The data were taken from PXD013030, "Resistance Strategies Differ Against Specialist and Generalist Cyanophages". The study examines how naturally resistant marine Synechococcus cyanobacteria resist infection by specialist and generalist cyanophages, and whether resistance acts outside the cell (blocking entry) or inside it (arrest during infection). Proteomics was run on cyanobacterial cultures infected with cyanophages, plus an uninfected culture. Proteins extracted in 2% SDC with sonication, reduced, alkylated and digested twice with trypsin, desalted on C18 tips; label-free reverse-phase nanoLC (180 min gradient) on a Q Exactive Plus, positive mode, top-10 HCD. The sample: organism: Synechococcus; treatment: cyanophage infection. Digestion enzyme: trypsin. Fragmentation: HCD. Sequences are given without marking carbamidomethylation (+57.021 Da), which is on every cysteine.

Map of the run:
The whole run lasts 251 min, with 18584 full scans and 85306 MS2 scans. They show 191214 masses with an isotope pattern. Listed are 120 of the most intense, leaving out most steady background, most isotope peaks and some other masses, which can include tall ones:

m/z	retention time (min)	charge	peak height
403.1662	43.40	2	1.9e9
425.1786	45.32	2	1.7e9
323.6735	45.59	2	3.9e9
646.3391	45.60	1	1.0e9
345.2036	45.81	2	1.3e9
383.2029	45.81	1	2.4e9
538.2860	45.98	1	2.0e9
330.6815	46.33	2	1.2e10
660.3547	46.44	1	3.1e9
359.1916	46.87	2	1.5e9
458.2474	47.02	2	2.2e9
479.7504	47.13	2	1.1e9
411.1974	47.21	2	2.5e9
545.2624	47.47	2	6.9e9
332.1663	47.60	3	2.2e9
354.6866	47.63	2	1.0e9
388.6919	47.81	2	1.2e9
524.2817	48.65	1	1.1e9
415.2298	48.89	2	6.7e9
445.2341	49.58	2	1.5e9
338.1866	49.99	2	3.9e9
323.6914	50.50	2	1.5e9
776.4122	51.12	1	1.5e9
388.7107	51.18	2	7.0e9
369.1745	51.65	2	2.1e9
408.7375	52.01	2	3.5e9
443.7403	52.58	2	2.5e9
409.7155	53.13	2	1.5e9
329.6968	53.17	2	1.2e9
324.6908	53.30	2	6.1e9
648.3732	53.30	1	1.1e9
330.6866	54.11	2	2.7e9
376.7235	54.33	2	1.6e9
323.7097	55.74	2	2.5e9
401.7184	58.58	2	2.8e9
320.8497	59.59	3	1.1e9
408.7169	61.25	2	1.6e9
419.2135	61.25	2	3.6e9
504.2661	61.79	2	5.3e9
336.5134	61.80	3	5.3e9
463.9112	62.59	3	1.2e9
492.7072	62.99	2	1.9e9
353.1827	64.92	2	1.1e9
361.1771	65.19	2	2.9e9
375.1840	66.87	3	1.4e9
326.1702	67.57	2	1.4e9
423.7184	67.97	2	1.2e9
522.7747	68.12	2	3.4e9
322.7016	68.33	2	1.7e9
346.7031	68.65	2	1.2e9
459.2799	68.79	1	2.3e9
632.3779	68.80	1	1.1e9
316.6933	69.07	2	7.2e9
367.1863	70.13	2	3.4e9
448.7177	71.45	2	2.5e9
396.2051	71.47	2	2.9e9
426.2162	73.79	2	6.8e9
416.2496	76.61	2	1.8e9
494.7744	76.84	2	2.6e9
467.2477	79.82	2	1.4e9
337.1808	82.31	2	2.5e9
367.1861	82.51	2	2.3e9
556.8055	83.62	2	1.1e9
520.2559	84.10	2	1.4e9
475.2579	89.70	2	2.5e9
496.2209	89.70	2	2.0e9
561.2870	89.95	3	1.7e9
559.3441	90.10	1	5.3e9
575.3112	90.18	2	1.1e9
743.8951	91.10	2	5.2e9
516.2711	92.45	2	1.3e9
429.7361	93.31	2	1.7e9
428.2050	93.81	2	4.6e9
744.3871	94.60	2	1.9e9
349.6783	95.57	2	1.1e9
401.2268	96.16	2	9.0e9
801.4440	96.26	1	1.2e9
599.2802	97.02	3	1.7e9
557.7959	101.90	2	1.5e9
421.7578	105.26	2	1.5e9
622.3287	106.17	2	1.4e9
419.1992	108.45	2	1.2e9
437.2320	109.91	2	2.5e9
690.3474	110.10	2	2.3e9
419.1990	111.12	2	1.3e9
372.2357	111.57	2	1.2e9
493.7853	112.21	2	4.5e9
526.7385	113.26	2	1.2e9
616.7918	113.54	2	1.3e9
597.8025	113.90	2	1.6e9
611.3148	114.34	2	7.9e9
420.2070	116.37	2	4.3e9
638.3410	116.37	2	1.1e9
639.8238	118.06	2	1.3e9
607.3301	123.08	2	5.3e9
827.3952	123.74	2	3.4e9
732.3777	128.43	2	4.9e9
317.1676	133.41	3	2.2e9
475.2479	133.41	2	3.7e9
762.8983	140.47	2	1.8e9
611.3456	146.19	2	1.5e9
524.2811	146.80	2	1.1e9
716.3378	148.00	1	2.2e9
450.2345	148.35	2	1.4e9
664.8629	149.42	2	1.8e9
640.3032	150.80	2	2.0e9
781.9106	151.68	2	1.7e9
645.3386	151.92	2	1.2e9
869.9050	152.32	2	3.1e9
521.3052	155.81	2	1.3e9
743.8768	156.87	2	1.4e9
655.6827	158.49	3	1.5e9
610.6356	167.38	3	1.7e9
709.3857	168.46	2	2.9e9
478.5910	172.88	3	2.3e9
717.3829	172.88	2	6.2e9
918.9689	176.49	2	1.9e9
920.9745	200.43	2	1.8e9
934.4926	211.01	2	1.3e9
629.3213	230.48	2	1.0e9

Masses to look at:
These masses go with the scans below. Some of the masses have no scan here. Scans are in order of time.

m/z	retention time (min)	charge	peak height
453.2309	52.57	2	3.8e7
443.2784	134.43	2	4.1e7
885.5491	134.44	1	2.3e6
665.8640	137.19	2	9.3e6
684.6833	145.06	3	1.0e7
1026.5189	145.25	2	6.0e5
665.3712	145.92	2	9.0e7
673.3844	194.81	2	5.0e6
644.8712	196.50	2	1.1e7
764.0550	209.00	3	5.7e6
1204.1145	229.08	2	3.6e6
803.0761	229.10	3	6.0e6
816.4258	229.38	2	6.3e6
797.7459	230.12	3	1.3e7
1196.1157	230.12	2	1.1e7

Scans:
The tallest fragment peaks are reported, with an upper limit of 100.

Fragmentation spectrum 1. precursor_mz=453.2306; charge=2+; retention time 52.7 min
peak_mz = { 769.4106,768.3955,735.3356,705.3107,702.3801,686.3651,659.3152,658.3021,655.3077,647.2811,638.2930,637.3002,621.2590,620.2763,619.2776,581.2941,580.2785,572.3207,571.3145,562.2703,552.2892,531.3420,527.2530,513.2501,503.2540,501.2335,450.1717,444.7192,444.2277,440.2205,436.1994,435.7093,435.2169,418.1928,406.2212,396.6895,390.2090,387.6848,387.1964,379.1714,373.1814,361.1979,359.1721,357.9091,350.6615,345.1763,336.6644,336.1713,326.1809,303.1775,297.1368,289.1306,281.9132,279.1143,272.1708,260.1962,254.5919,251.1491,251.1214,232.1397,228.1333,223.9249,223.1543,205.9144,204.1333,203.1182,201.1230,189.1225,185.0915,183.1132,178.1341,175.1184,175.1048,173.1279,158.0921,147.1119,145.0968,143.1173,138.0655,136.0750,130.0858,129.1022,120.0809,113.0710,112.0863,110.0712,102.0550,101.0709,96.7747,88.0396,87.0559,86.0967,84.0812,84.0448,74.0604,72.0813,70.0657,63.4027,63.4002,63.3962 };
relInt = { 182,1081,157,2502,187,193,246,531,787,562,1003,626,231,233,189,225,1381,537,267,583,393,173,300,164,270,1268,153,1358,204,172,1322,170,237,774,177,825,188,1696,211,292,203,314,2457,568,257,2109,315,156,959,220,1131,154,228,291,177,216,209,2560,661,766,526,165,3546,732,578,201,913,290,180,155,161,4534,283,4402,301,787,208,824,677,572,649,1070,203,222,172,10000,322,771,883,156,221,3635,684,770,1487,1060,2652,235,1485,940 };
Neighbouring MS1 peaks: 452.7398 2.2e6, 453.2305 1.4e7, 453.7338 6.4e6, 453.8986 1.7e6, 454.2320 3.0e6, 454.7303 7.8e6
Sequence: HIQSNHGL
Confidence in the match: good
Close rivals: none close
Fragment matches:
189.1225 y(2)
326.1809 y(3)
440.2205 y(4)
527.2530 y(5)
655.3077 y(6)
768.3955 y(7)
251.1491 b(2)
580.2785 b(5)
359.1721 b(6)^2
387.6848 b(7)^2
637.3002 y(6)-18
638.2930 y(6)-17
361.1979 b(3)-18
562.2703 b(5)-18
350.6615 b(6)-17^2
379.1714 b(7)-17^2
223.1543 a(2)
552.2892 a(5)
444.2277 prec-18^2
444.7192 prec-17^2
84.0448 imm. Q-17
86.0967 imm. L/I
87.0559 imm. N
101.0709 imm. Q
110.0712 imm. H

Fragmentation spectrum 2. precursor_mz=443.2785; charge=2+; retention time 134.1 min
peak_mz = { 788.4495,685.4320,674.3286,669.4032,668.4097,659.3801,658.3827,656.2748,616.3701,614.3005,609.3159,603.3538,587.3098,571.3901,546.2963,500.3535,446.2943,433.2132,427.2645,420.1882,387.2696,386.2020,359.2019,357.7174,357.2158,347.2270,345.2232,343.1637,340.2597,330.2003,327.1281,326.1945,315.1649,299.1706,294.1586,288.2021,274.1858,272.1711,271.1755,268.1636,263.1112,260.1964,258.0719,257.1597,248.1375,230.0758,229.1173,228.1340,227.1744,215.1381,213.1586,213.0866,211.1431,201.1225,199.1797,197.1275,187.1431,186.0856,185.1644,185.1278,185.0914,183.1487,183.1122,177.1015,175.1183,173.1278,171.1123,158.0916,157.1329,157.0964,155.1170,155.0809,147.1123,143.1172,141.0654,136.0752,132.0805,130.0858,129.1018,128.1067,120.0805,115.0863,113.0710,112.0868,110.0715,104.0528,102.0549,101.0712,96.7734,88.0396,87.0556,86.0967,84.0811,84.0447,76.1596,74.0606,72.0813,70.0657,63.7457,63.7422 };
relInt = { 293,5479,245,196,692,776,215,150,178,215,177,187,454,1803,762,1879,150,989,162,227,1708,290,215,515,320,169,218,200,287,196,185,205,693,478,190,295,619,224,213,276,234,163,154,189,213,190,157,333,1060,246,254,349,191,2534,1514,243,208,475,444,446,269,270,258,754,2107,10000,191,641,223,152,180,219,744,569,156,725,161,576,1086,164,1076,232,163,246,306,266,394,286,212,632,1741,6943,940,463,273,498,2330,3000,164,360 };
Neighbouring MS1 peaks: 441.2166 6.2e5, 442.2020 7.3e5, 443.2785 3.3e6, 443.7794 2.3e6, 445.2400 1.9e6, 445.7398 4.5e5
Sequence: LSNALIVR
Confidence in the match: firm
Close rivals: none close
Fragment matches:
175.1183 y(1)
274.1858 y(2)
387.2696 y(3)
500.3535 y(4)
571.3901 y(5)
685.4320 y(6)
201.1225 b(2)
315.1649 b(3)
386.2020 b(4)
158.0916 y(1)-17
257.1597 y(2)-17
668.4097 y(6)-17
183.1122 b(2)-18
173.1278 a(2)
157.1329 internal AL-28
185.1278 internal AL
185.1644 internal IV-28
186.0856 internal NA
199.1797 internal LI-28
213.1586 internal IV
227.1744 internal LI
299.1706 internal NAL
72.0813 imm. V
86.0967 imm. L/I
87.0556 imm. N
112.0868 imm. R-17

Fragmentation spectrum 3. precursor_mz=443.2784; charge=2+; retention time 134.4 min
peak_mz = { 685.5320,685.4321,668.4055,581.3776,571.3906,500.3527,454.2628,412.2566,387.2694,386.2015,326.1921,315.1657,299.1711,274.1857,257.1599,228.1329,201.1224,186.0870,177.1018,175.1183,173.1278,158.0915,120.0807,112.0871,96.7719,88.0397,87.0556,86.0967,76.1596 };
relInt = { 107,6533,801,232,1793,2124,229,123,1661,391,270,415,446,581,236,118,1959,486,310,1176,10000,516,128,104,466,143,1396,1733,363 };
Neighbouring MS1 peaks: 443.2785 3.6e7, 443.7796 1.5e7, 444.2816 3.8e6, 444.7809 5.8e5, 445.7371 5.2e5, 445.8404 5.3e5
Same precursor as scan 2 and at about the same time. Recurring here: scan 2's b(3), b(4), y(1), y(2), y(3), y(4), y(5) and y(6).
Sequence: LSNALIVR
Confidence in the match: firm
Close rivals: none close
Fragment matches:
175.1183 y(1)
274.1857 y(2)
387.2694 y(3)
500.3527 y(4)
571.3906 y(5)
685.4321 y(6)
201.1224 b(2)
315.1657 b(3)
386.2015 b(4)
158.0915 y(1)-17
257.1599 y(2)-17
668.4055 y(6)-17
173.1278 a(2)
186.0870 internal NA
299.1711 internal NAL
412.2566 internal NALI
86.0967 imm. L/I
87.0556 imm. N
112.0871 imm. R-17

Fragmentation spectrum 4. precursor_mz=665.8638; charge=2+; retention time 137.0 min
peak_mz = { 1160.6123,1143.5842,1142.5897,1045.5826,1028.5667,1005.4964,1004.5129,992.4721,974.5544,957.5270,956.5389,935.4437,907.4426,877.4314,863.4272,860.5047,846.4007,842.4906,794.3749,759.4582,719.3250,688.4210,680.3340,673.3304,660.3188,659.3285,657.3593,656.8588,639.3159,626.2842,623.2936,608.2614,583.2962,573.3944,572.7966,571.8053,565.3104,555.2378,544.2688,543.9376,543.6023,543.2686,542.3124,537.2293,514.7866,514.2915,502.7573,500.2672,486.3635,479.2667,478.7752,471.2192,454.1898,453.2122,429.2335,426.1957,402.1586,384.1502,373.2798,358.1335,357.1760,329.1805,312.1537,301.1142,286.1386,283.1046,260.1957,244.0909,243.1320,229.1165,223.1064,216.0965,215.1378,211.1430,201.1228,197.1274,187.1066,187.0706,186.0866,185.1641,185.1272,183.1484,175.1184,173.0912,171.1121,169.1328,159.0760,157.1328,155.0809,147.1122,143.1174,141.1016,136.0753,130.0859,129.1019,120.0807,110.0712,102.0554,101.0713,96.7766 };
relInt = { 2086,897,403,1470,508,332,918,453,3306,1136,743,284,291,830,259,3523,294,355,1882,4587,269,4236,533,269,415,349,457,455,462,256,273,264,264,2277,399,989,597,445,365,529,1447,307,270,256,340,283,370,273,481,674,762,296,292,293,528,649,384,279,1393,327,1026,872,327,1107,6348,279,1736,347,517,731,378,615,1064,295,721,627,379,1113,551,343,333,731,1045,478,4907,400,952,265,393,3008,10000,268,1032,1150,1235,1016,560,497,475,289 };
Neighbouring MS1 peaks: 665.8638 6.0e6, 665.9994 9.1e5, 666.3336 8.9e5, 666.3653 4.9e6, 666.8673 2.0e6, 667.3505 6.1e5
Sequence: GIDANTAN[+0.9840]SILIK
Confidence in the match: firm
Close rivals: none close
Fragment matches:
147.1122 y(1)
260.1957 y(2)
373.2798 y(3)
486.3635 y(4)
573.3944 y(5)
688.4210 y(6)
759.4582 y(7)
860.5047 y(8)
974.5544 y(9)
1045.5826 y(10)
1160.6123 y(11)
171.1121 b(2)
286.1386 b(3)
357.1760 b(4)
471.2192 b(5)
129.1019 y(1)-18
130.0859 y(1)-17
842.4906 y(8)-18
956.5389 y(9)-18
957.5270 y(9)-17
478.7752 y(9)-18^2
479.2667 y(9)-17^2
1028.5667 y(10)-17
514.2915 y(10)-18^2
514.7866 y(10)-17^2
1143.5842 y(11)-17
571.8053 y(11)-18^2
453.2122 b(5)-18
454.1898 b(5)-17
555.2378 b(6)-17
143.1174 a(2)
329.1805 a(4)
656.8588 prec-18^2
155.0809 internal TA-18
159.0760 internal DA-28
173.0912 internal TA
186.0866 internal AN
187.0706 internal DA
201.1228 internal SI
216.0965 internal NT
229.1165 internal ID
301.1142 internal DAN
402.1586 internal DANT
429.2335 internal N[+0.9840]SIL
657.3593 prec-18^2 13C

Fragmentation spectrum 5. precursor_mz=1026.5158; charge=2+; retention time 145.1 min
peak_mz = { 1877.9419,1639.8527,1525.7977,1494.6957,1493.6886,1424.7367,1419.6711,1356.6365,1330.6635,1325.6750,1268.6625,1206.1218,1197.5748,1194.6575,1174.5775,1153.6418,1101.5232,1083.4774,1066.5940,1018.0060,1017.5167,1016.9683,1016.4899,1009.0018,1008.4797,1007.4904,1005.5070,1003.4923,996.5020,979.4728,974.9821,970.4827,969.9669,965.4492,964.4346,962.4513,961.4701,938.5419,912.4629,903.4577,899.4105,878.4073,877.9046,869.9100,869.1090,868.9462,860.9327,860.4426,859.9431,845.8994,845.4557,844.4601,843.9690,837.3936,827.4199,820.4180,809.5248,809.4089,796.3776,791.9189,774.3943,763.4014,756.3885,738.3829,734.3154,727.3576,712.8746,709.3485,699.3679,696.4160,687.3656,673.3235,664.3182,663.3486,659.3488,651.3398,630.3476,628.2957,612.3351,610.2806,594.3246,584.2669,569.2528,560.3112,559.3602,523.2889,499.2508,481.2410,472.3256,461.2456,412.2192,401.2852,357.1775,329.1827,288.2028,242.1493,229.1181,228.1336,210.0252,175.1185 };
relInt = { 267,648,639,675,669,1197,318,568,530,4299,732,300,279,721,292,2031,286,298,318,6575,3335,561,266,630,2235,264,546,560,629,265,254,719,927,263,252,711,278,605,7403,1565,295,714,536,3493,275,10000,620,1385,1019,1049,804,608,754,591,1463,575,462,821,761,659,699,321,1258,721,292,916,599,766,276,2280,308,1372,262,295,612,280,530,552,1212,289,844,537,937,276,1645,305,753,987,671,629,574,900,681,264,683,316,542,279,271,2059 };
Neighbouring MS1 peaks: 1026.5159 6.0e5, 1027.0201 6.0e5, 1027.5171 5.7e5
Sequence: no confident match

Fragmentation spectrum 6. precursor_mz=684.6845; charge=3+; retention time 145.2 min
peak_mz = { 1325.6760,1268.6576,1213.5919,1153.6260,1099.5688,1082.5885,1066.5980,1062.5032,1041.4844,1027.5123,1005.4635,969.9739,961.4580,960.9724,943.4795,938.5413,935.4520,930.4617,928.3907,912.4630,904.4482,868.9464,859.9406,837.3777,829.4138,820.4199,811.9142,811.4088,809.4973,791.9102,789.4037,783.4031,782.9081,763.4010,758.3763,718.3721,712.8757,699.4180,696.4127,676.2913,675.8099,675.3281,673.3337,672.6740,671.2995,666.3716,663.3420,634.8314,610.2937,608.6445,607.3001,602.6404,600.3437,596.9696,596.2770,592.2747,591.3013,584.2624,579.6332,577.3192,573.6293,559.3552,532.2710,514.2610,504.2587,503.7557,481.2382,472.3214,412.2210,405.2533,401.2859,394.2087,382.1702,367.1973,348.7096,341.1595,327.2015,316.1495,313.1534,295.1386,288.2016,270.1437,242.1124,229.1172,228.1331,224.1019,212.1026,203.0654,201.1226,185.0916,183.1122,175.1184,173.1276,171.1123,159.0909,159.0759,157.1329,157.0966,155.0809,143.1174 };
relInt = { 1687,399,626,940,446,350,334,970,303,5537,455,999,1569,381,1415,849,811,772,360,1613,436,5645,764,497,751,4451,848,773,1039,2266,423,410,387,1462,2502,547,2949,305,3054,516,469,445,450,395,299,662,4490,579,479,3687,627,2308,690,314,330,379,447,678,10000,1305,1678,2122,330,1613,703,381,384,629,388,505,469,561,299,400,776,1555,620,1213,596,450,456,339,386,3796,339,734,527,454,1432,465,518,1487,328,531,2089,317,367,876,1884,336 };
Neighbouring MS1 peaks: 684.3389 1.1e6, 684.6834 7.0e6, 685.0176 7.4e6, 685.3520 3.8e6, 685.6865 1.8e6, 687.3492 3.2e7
Sequence: unidentified

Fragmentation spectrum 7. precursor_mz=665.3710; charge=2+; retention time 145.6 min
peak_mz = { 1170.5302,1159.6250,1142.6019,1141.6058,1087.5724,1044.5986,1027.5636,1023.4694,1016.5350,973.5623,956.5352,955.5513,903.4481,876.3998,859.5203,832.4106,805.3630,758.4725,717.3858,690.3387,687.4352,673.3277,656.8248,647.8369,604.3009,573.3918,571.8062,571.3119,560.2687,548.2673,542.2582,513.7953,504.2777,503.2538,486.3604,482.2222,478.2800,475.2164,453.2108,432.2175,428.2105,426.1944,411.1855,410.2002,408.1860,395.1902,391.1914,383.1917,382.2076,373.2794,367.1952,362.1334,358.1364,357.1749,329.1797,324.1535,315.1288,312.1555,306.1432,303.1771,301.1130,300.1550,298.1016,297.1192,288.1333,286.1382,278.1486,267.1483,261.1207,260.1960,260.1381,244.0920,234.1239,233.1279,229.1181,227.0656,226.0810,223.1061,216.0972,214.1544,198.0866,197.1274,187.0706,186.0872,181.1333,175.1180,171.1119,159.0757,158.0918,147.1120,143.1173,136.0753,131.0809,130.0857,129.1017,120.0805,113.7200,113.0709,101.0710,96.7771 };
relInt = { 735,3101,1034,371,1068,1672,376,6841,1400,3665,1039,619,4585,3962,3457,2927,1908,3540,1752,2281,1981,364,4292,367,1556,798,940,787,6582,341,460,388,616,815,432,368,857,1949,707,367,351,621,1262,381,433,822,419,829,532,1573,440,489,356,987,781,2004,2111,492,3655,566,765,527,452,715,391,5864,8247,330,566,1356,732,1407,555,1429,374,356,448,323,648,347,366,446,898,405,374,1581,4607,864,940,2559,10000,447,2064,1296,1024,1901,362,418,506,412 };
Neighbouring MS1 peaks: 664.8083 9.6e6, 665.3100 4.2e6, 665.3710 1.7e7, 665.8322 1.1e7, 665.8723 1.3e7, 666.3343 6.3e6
Relative to scan 4, this peptide measures about 0.99 Da lighter. The peaks in common include that scan's b(2), b(3), b(4), y(1), y(2), y(3), y(4) and y(5). Shifted by that mass: that scan's y(6) to 687.4352, y(7) to 758.4725, y(8) to 859.5203, y(9) to 973.5623, y(10) to 1044.5986.
Sequence: GIDANTANSILIK
Confidence in the match: firm
Close rivals: none close
Fragment matches:
147.1120 y(1)
260.1960 y(2)
373.2794 y(3)
486.3604 y(4)
573.3918 y(5)
687.4352 y(6)
758.4725 y(7)
859.5203 y(8)
973.5623 y(9)
1044.5986 y(10)
1159.6250 y(11)
171.1119 b(2)
286.1382 b(3)
357.1749 b(4)
129.1017 y(1)-18
130.0857 y(1)-17
955.5513 y(9)-18
956.5352 y(9)-17
478.2800 y(9)-18^2
1027.5636 y(10)-17
513.7953 y(10)-18^2
1141.6058 y(11)-18
1142.6019 y(11)-17
571.3119 y(11)-18^2
571.8062 y(11)-17^2
453.2108 b(5)-18
143.1173 a(2)
329.1797 a(4)
300.1550 internal IDA
301.1130 internal DAN
Another precursor seems to contribute: QDALADLTAEGAR, charge 2, m/z 665.83; its peaks: y(1) 175.1180, b(2) 244.0920, y(3) 303.1771, b(3) 315.1288, b(4) 428.2105, y(4) 432.2175, y(5) 503.2538, y(6) 604.3009, y(7) 717.3858, y(8) 832.4106, y(9) 903.4481, y(10) 1016.5350, y(11) 1087.5724

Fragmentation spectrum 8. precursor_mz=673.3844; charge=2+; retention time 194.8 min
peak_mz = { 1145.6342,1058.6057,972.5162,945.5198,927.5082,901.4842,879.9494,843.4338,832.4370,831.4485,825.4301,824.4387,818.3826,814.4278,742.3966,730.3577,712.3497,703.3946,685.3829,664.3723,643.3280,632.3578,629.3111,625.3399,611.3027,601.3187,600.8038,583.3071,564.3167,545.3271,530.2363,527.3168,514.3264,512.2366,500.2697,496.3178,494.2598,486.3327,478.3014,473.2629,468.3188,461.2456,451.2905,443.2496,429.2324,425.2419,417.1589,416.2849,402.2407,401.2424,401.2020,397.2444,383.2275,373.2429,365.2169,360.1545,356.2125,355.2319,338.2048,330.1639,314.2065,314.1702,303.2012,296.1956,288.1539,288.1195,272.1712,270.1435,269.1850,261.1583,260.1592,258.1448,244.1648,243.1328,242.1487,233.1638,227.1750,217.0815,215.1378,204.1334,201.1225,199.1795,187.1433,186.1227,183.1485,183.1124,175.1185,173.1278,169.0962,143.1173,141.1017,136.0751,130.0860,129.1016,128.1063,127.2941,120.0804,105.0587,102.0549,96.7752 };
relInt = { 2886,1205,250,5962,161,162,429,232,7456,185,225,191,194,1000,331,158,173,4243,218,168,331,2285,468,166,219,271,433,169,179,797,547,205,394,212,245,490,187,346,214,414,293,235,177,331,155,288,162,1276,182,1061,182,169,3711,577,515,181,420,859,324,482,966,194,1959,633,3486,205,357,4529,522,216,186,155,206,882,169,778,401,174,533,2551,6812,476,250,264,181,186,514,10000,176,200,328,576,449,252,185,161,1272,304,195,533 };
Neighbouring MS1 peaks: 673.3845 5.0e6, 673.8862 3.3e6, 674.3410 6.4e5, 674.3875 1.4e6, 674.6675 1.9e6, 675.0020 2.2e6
Sequence: no confident match

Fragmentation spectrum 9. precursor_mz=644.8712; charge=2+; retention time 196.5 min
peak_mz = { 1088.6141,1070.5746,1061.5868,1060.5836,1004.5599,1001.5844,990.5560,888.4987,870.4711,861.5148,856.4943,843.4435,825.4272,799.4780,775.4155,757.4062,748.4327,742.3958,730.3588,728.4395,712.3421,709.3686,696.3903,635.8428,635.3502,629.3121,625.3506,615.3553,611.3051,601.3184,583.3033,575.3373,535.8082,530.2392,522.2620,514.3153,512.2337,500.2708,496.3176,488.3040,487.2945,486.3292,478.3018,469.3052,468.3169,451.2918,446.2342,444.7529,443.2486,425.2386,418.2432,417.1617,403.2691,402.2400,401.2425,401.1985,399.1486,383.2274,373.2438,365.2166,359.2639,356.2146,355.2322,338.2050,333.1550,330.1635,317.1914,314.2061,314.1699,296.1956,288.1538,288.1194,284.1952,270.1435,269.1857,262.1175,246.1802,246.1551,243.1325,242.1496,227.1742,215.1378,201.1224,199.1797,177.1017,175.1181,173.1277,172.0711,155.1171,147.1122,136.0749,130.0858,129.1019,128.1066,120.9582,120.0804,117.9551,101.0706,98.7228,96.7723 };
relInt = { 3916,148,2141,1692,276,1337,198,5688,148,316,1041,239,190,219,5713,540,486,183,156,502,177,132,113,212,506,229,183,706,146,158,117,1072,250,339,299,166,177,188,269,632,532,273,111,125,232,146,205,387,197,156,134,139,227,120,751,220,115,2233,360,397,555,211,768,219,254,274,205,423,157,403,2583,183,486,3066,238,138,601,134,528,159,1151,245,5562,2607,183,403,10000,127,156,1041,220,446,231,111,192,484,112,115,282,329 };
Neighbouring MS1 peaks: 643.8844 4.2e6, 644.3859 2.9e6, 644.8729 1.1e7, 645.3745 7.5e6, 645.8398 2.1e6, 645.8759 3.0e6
Sequence: SLSLLEASELVK
Confidence in the match: firm
Close rivals: none close
Fragment matches:
147.1122 y(1)
246.1802 y(2)
359.2639 y(3)
488.3040 y(4)
575.3373 y(5)
775.4155 y(7)
888.4987 y(8)
444.7529 y(8)^2
1001.5844 y(9)
1088.6141 y(10)
201.1224 b(2)
288.1538 b(3)
129.1019 y(1)-18
130.0858 y(1)-17
757.4062 y(7)-18
535.8082 y(10)-18^2
270.1435 b(3)-18
383.2274 b(4)-18
625.3506 b(6)-18
696.3903 b(7)-18
173.1277 a(2)
199.1797 internal LL-28
215.1378 internal LE-28
227.1742 internal LL
243.1325 internal LE
288.1194 internal EAS
296.1956 internal LSL-18
314.1699 internal LEA
314.2061 internal LSL
330.1635 internal SEL
338.2050 internal LLE-18
356.2146 internal LLE
401.1985 internal LEAS
417.1617 internal EASE
443.2486 internal SLLE

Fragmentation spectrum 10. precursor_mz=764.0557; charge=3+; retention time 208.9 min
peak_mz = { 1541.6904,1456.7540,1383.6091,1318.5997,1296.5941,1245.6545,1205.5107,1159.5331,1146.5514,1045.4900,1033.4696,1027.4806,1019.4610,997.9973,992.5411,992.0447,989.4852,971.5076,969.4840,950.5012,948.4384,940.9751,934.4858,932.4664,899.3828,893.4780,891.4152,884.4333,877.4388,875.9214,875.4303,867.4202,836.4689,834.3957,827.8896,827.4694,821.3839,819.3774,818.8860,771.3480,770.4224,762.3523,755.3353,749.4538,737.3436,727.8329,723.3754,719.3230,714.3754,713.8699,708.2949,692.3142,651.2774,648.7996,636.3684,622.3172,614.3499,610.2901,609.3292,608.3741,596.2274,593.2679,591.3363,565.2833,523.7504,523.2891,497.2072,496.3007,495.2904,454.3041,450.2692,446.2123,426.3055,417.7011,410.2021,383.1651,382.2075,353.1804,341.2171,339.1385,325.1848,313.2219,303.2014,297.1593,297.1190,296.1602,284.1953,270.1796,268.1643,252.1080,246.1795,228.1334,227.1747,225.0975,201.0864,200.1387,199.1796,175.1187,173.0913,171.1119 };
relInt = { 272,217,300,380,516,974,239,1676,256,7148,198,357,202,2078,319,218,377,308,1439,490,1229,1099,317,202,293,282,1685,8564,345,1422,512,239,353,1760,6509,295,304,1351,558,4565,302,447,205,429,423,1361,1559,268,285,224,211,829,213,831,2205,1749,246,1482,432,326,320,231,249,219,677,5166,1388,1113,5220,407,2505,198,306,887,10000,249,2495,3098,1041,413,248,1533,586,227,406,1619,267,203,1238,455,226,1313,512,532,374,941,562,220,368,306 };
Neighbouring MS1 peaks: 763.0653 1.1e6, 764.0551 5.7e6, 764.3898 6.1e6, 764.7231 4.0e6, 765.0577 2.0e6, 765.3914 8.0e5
Sequence: no reliable match

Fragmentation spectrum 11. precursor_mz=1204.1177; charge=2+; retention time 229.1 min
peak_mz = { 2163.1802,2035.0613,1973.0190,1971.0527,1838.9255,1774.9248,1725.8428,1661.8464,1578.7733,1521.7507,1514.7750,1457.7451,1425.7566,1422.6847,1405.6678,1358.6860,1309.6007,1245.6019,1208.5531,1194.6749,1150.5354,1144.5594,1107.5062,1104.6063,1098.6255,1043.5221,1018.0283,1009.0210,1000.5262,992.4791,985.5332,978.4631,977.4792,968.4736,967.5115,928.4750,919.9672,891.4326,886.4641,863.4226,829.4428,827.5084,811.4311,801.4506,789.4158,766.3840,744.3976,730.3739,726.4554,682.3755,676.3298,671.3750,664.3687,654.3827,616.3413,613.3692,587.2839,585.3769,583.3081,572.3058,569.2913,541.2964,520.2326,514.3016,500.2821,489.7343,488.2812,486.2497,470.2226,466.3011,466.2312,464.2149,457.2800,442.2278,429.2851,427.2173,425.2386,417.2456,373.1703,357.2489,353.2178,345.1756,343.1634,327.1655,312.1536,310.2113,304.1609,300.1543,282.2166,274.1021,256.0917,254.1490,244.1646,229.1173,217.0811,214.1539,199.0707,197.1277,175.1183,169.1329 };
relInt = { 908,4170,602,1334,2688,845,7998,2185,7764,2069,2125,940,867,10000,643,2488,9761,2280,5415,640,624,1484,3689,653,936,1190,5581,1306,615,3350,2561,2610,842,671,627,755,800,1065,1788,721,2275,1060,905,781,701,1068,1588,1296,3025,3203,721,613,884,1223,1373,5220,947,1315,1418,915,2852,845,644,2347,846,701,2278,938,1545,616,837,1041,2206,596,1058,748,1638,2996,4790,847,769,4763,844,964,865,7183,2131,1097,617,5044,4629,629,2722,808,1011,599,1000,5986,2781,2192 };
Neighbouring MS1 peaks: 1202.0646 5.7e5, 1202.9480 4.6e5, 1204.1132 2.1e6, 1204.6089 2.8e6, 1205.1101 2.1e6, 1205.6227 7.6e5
Sequence: DTGVPVIFGVLTTDTM[+15.9949]QQALER
Confidence in the match: tentative
Close rivals: ESGVPVIFGVLTTDTM[+15.9949]QQALER, speculative
Fragment matches (first sequence):
175.1183 y(1)
304.1609 y(2)
417.2456 y(3)
488.2812 y(4)
616.3413 y(5)
744.3976 y(6)
891.4326 y(7)
992.4791 y(8)
1107.5062 y(9)
1208.5531 y(10)
1309.6007 y(11)
1422.6847 y(12)
1521.7507 y(13)
1578.7733 y(14)
1725.8428 y(15)
863.4226 y(15)^2
1838.9255 y(16)
919.9672 y(16)^2
2035.0613 y(18)
1018.0283 y(18)^2
217.0811 b(2)
274.1021 b(3)
373.1703 b(4)
470.2226 b(5)
569.2913 b(6)
682.3755 b(7)
829.4428 b(8)
886.4641 b(9)
985.5332 b(10)
1098.6255 b(11)
1144.5594 y(10)-64
1245.6019 y(11)-64
1358.6860 y(12)-64
1405.6678 y(12)-17
1457.7451 y(13)-64
1514.7750 y(14)-64
1661.8464 y(15)-64
1774.9248 y(16)-64
1971.0527 y(18)-64
1009.0210 y(18)-18^2
199.0707 b(2)-18
256.0917 b(3)-18
664.3687 b(7)-18
811.4311 b(8)-18
345.1756 a(4)
442.2278 a(5)
541.2964 a(6)
654.3827 a(7)
801.4506 a(8)
169.1329 internal VP-28
197.1277 internal VP
254.1490 internal GVP
310.2113 internal PVI
353.2178 internal GVPV
457.2800 internal PVIF
514.3016 internal PVIFG
613.3692 internal PVIFGV

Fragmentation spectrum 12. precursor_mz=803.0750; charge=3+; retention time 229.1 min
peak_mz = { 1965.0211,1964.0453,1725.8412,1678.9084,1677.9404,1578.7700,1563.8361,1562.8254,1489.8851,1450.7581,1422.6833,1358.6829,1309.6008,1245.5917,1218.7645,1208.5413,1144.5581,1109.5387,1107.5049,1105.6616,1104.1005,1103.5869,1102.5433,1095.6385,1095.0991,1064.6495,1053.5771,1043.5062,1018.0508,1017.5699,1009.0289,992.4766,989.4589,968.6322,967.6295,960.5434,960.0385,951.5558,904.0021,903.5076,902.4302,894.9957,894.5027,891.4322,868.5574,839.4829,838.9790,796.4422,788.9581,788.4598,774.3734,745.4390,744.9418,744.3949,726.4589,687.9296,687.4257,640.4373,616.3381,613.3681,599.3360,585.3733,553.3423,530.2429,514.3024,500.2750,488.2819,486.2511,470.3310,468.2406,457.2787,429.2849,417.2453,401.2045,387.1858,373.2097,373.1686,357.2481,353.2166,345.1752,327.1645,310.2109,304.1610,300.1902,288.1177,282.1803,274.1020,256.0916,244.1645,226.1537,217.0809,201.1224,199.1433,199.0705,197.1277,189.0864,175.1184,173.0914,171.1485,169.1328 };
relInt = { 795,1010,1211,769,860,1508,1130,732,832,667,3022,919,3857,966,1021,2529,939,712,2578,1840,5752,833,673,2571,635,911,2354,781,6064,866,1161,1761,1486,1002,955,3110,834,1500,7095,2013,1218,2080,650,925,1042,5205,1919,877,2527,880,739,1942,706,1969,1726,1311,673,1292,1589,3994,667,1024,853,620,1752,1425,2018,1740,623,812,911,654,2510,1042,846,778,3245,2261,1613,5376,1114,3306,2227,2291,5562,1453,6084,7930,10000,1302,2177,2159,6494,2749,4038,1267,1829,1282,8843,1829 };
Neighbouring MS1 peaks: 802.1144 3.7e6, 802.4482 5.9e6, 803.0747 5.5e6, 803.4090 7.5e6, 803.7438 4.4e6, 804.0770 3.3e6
Sequence: ESGVPVIFGVLTTDTM[+15.9949]QQALER
Confidence in the match: tentative
Close rivals: DTGVPVIFGVLTTDTM[+15.9949]QQALER, speculative
Fragment matches (first sequence):
175.1184 y(1)
304.1610 y(2)
417.2453 y(3)
488.2819 y(4)
616.3381 y(5)
744.3949 y(6)
891.4322 y(7)
992.4766 y(8)
1107.5049 y(9)
1208.5413 y(10)
1309.6008 y(11)
1422.6833 y(12)
1578.7700 y(14)
1725.8412 y(15)
217.0809 b(2)
274.1020 b(3)
373.1686 b(4)
1043.5062 y(9)-64
1144.5581 y(10)-64
1358.6829 y(12)-64
1009.0289 y(18)-18^2
199.0705 b(2)-18
256.0916 b(3)-18
189.0864 a(2)
345.1752 a(4)
310.2109 internal PVI
353.2166 internal GVPV
457.2787 internal PVIF
514.3024 internal PVIFG
613.3681 internal PVIFGV

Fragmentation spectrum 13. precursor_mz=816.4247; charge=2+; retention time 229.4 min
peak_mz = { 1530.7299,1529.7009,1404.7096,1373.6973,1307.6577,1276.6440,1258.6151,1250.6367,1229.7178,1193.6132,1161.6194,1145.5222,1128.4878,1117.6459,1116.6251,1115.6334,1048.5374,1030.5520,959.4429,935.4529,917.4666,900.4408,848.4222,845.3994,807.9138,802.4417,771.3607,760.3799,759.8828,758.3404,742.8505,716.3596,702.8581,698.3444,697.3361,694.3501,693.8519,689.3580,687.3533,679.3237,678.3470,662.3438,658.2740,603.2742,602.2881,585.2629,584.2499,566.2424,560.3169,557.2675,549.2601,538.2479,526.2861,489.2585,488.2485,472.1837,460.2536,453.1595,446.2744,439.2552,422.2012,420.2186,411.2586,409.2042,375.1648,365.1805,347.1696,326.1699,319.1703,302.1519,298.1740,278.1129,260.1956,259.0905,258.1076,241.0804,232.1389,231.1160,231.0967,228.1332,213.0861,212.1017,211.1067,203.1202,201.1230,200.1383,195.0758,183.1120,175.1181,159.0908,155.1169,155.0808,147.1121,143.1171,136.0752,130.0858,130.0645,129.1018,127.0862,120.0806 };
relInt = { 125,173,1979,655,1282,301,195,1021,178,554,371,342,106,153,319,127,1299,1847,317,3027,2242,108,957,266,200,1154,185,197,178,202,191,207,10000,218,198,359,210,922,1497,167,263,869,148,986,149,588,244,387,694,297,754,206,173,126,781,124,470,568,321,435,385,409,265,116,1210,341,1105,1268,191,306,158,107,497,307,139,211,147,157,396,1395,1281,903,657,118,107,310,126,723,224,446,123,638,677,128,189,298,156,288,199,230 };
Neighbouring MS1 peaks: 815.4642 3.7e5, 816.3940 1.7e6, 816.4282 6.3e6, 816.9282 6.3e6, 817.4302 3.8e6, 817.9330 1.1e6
Sequence: LNPGGYLDIENWLK
Confidence in the match: firm
Close rivals: none close
Fragment matches:
147.1121 y(1)
260.1956 y(2)
446.2744 y(3)
560.3169 y(4)
689.3580 y(5)
802.4417 y(6)
917.4666 y(7)
1030.5520 y(8)
1193.6132 y(9)
1250.6367 y(10)
1307.6577 y(11)
1404.7096 y(12)
702.8581 y(12)^2
759.8828 y(13)^2
228.1332 b(2)
602.2881 b(6)
129.1018 y(1)-18
130.0858 y(1)-17
900.4408 y(7)-17
693.8519 y(12)-18^2
694.3501 y(12)-17^2
211.1067 b(2)-17
365.1805 b(4)-17
422.2012 b(5)-17
585.2629 b(6)-17
698.3444 b(7)-17
200.1383 a(2)
807.9138 prec-17^2
127.0862 internal PG-28
155.0808 internal PG
212.1017 internal NP
278.1129 internal GGY
375.1648 internal PGGY
488.2485 internal PGGYL
603.2742 internal PGGYLD
136.0752 imm. Y
159.0908 imm. W
760.3799 y(13)^2 13C

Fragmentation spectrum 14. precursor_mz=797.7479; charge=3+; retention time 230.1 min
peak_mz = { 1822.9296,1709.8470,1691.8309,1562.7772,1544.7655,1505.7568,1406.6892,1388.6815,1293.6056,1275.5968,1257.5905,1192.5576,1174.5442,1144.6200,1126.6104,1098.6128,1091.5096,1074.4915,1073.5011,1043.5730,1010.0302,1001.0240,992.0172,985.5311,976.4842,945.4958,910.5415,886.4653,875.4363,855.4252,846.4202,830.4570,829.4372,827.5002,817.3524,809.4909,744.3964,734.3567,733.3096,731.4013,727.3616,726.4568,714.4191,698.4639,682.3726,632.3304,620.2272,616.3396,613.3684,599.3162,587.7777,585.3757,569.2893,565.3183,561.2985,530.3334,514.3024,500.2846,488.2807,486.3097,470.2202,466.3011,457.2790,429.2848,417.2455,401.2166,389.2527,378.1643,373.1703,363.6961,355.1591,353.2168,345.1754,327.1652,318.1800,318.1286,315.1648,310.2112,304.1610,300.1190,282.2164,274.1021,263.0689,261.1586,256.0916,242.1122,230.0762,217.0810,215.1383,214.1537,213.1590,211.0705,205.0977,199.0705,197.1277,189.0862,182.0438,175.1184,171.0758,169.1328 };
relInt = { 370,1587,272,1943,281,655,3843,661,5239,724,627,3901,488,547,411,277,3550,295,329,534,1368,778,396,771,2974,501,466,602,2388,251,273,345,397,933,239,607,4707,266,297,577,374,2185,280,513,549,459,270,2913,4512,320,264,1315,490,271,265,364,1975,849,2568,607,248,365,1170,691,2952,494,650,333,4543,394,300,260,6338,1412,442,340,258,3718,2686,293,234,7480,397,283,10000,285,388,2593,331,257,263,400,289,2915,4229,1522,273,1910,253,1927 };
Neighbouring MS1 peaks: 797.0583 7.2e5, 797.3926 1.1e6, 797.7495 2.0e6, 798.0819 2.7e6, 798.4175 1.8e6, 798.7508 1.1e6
Sequence: ESGVPVIFGVLTTDTMQQALER
Confidence in the match: tentative
Close rivals: DTGVPVIFGVLTTDTMQQALER, tentative
Fragment matches (first sequence):
175.1184 y(1)
304.1610 y(2)
417.2455 y(3)
488.2807 y(4)
616.3396 y(5)
744.3964 y(6)
875.4363 y(7)
976.4842 y(8)
1091.5096 y(9)
1192.5576 y(10)
1293.6056 y(11)
1406.6892 y(12)
1505.7568 y(13)
1562.7772 y(14)
1709.8470 y(15)
855.4252 y(15)^2
1822.9296 y(16)
1010.0302 y(18)^2
217.0810 b(2)
274.1021 b(3)
373.1703 b(4)
470.2202 b(5)
569.2893 b(6)
682.3726 b(7)
829.4372 b(8)
886.4653 b(9)
985.5311 b(10)
1098.6128 b(11)
599.3162 y(5)-17
363.6961 y(6)-18^2
1073.5011 y(9)-18
1074.4915 y(9)-17
1174.5442 y(10)-18
587.7777 y(10)-18^2
1275.5968 y(11)-18
1388.6815 y(12)-18
1544.7655 y(14)-18
1691.8309 y(15)-18
846.4202 y(15)-18^2
1001.0240 y(18)-18^2
199.0705 b(2)-18
256.0916 b(3)-18
355.1591 b(4)-18
189.0862 a(2)
345.1754 a(4)
169.1328 internal VP-28
197.1277 internal VP
205.0977 internal FG
213.1590 internal VI
215.1383 internal LT
261.1586 internal IF
300.1190 internal TTD-18
310.2112 internal PVI
318.1286 internal TTD
318.1800 internal IFG
353.2168 internal GVPV
457.2790 internal PVIF
514.3024 internal PVIFG
613.3684 internal PVIFGV

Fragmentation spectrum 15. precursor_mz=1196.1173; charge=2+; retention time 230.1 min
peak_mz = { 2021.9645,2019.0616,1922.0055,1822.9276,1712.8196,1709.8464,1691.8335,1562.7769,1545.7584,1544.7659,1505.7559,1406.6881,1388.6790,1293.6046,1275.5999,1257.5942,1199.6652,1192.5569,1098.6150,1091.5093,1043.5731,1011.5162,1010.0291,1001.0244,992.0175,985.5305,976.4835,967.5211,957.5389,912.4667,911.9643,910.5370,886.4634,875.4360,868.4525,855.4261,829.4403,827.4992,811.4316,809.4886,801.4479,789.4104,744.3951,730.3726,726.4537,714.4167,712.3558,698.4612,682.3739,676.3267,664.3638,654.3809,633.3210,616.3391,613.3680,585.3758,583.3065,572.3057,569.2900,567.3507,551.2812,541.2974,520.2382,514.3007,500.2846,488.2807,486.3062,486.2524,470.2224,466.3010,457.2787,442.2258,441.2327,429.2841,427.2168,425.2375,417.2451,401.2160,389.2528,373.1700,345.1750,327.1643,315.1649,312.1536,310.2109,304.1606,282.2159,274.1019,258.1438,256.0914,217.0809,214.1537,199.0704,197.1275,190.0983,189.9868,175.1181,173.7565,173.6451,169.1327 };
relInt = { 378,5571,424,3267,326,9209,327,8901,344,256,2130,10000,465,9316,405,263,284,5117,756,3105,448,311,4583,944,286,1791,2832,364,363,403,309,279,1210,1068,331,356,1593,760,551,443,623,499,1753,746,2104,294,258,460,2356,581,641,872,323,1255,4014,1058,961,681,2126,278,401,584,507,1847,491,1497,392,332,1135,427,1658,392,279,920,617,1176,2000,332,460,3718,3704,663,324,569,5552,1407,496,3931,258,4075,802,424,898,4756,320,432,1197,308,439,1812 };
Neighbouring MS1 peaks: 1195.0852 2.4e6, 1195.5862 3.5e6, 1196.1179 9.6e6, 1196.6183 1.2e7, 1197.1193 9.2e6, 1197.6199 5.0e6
Sequence: ESGVPVIFGVLTTDTMQQALER
Confidence in the match: tentative
Close rivals: DTGVPVIFGVLTTDTMQQALER, speculative
Fragment matches (first sequence):
175.1181 y(1)
304.1606 y(2)
417.2451 y(3)
488.2807 y(4)
616.3391 y(5)
744.3951 y(6)
875.4360 y(7)
976.4835 y(8)
1091.5093 y(9)
1192.5569 y(10)
1293.6046 y(11)
1406.6881 y(12)
1505.7559 y(13)
1562.7769 y(14)
1709.8464 y(15)
855.4261 y(15)^2
1822.9276 y(16)
911.9643 y(16)^2
1922.0055 y(17)
2019.0616 y(18)
1010.0291 y(18)^2
217.0809 b(2)
274.1019 b(3)
373.1700 b(4)
470.2224 b(5)
569.2900 b(6)
682.3739 b(7)
829.4403 b(8)
886.4634 b(9)
985.5305 b(10)
1098.6150 b(11)
1199.6652 b(12)
1275.5999 y(11)-18
1388.6790 y(12)-18
1544.7659 y(14)-18
1545.7584 y(14)-17
1691.8335 y(15)-18
1001.0244 y(18)-18^2
199.0704 b(2)-18
256.0914 b(3)-18
551.2812 b(6)-18
664.3638 b(7)-18
811.4316 b(8)-18
868.4525 b(9)-18
967.5211 b(10)-18
345.1750 a(4)
442.2258 a(5)
541.2974 a(6)
654.3809 a(7)
801.4479 a(8)
957.5389 a(10)
169.1327 internal VP-28
197.1275 internal VP
310.2109 internal PVI
457.2787 internal PVIF
514.3007 internal PVIFG
613.3680 internal PVIFGV
912.4667 y(16)^2 13C

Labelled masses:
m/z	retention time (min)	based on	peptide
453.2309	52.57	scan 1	HIQSNHGL
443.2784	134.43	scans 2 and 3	LSNALIVR
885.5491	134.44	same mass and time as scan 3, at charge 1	LSNALIVR
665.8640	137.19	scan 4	GIDANTAN[+0.9840]SILIK
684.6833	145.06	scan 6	unlabelled
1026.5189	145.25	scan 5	unlabelled
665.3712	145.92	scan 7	GIDANTANSILIK
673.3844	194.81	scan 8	unlabelled
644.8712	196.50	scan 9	SLSLLEASELVK
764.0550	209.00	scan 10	unlabelled
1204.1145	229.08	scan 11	DTGVPVIFGVLTTDTM[+15.9949]QQALER (uncertain)
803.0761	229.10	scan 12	ESGVPVIFGVLTTDTM[+15.9949]QQALER (uncertain)
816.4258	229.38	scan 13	LNPGGYLDIENWLK
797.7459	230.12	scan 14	ESGVPVIFGVLTTDTMQQALER (uncertain)
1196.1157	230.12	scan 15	ESGVPVIFGVLTTDTMQQALER (uncertain)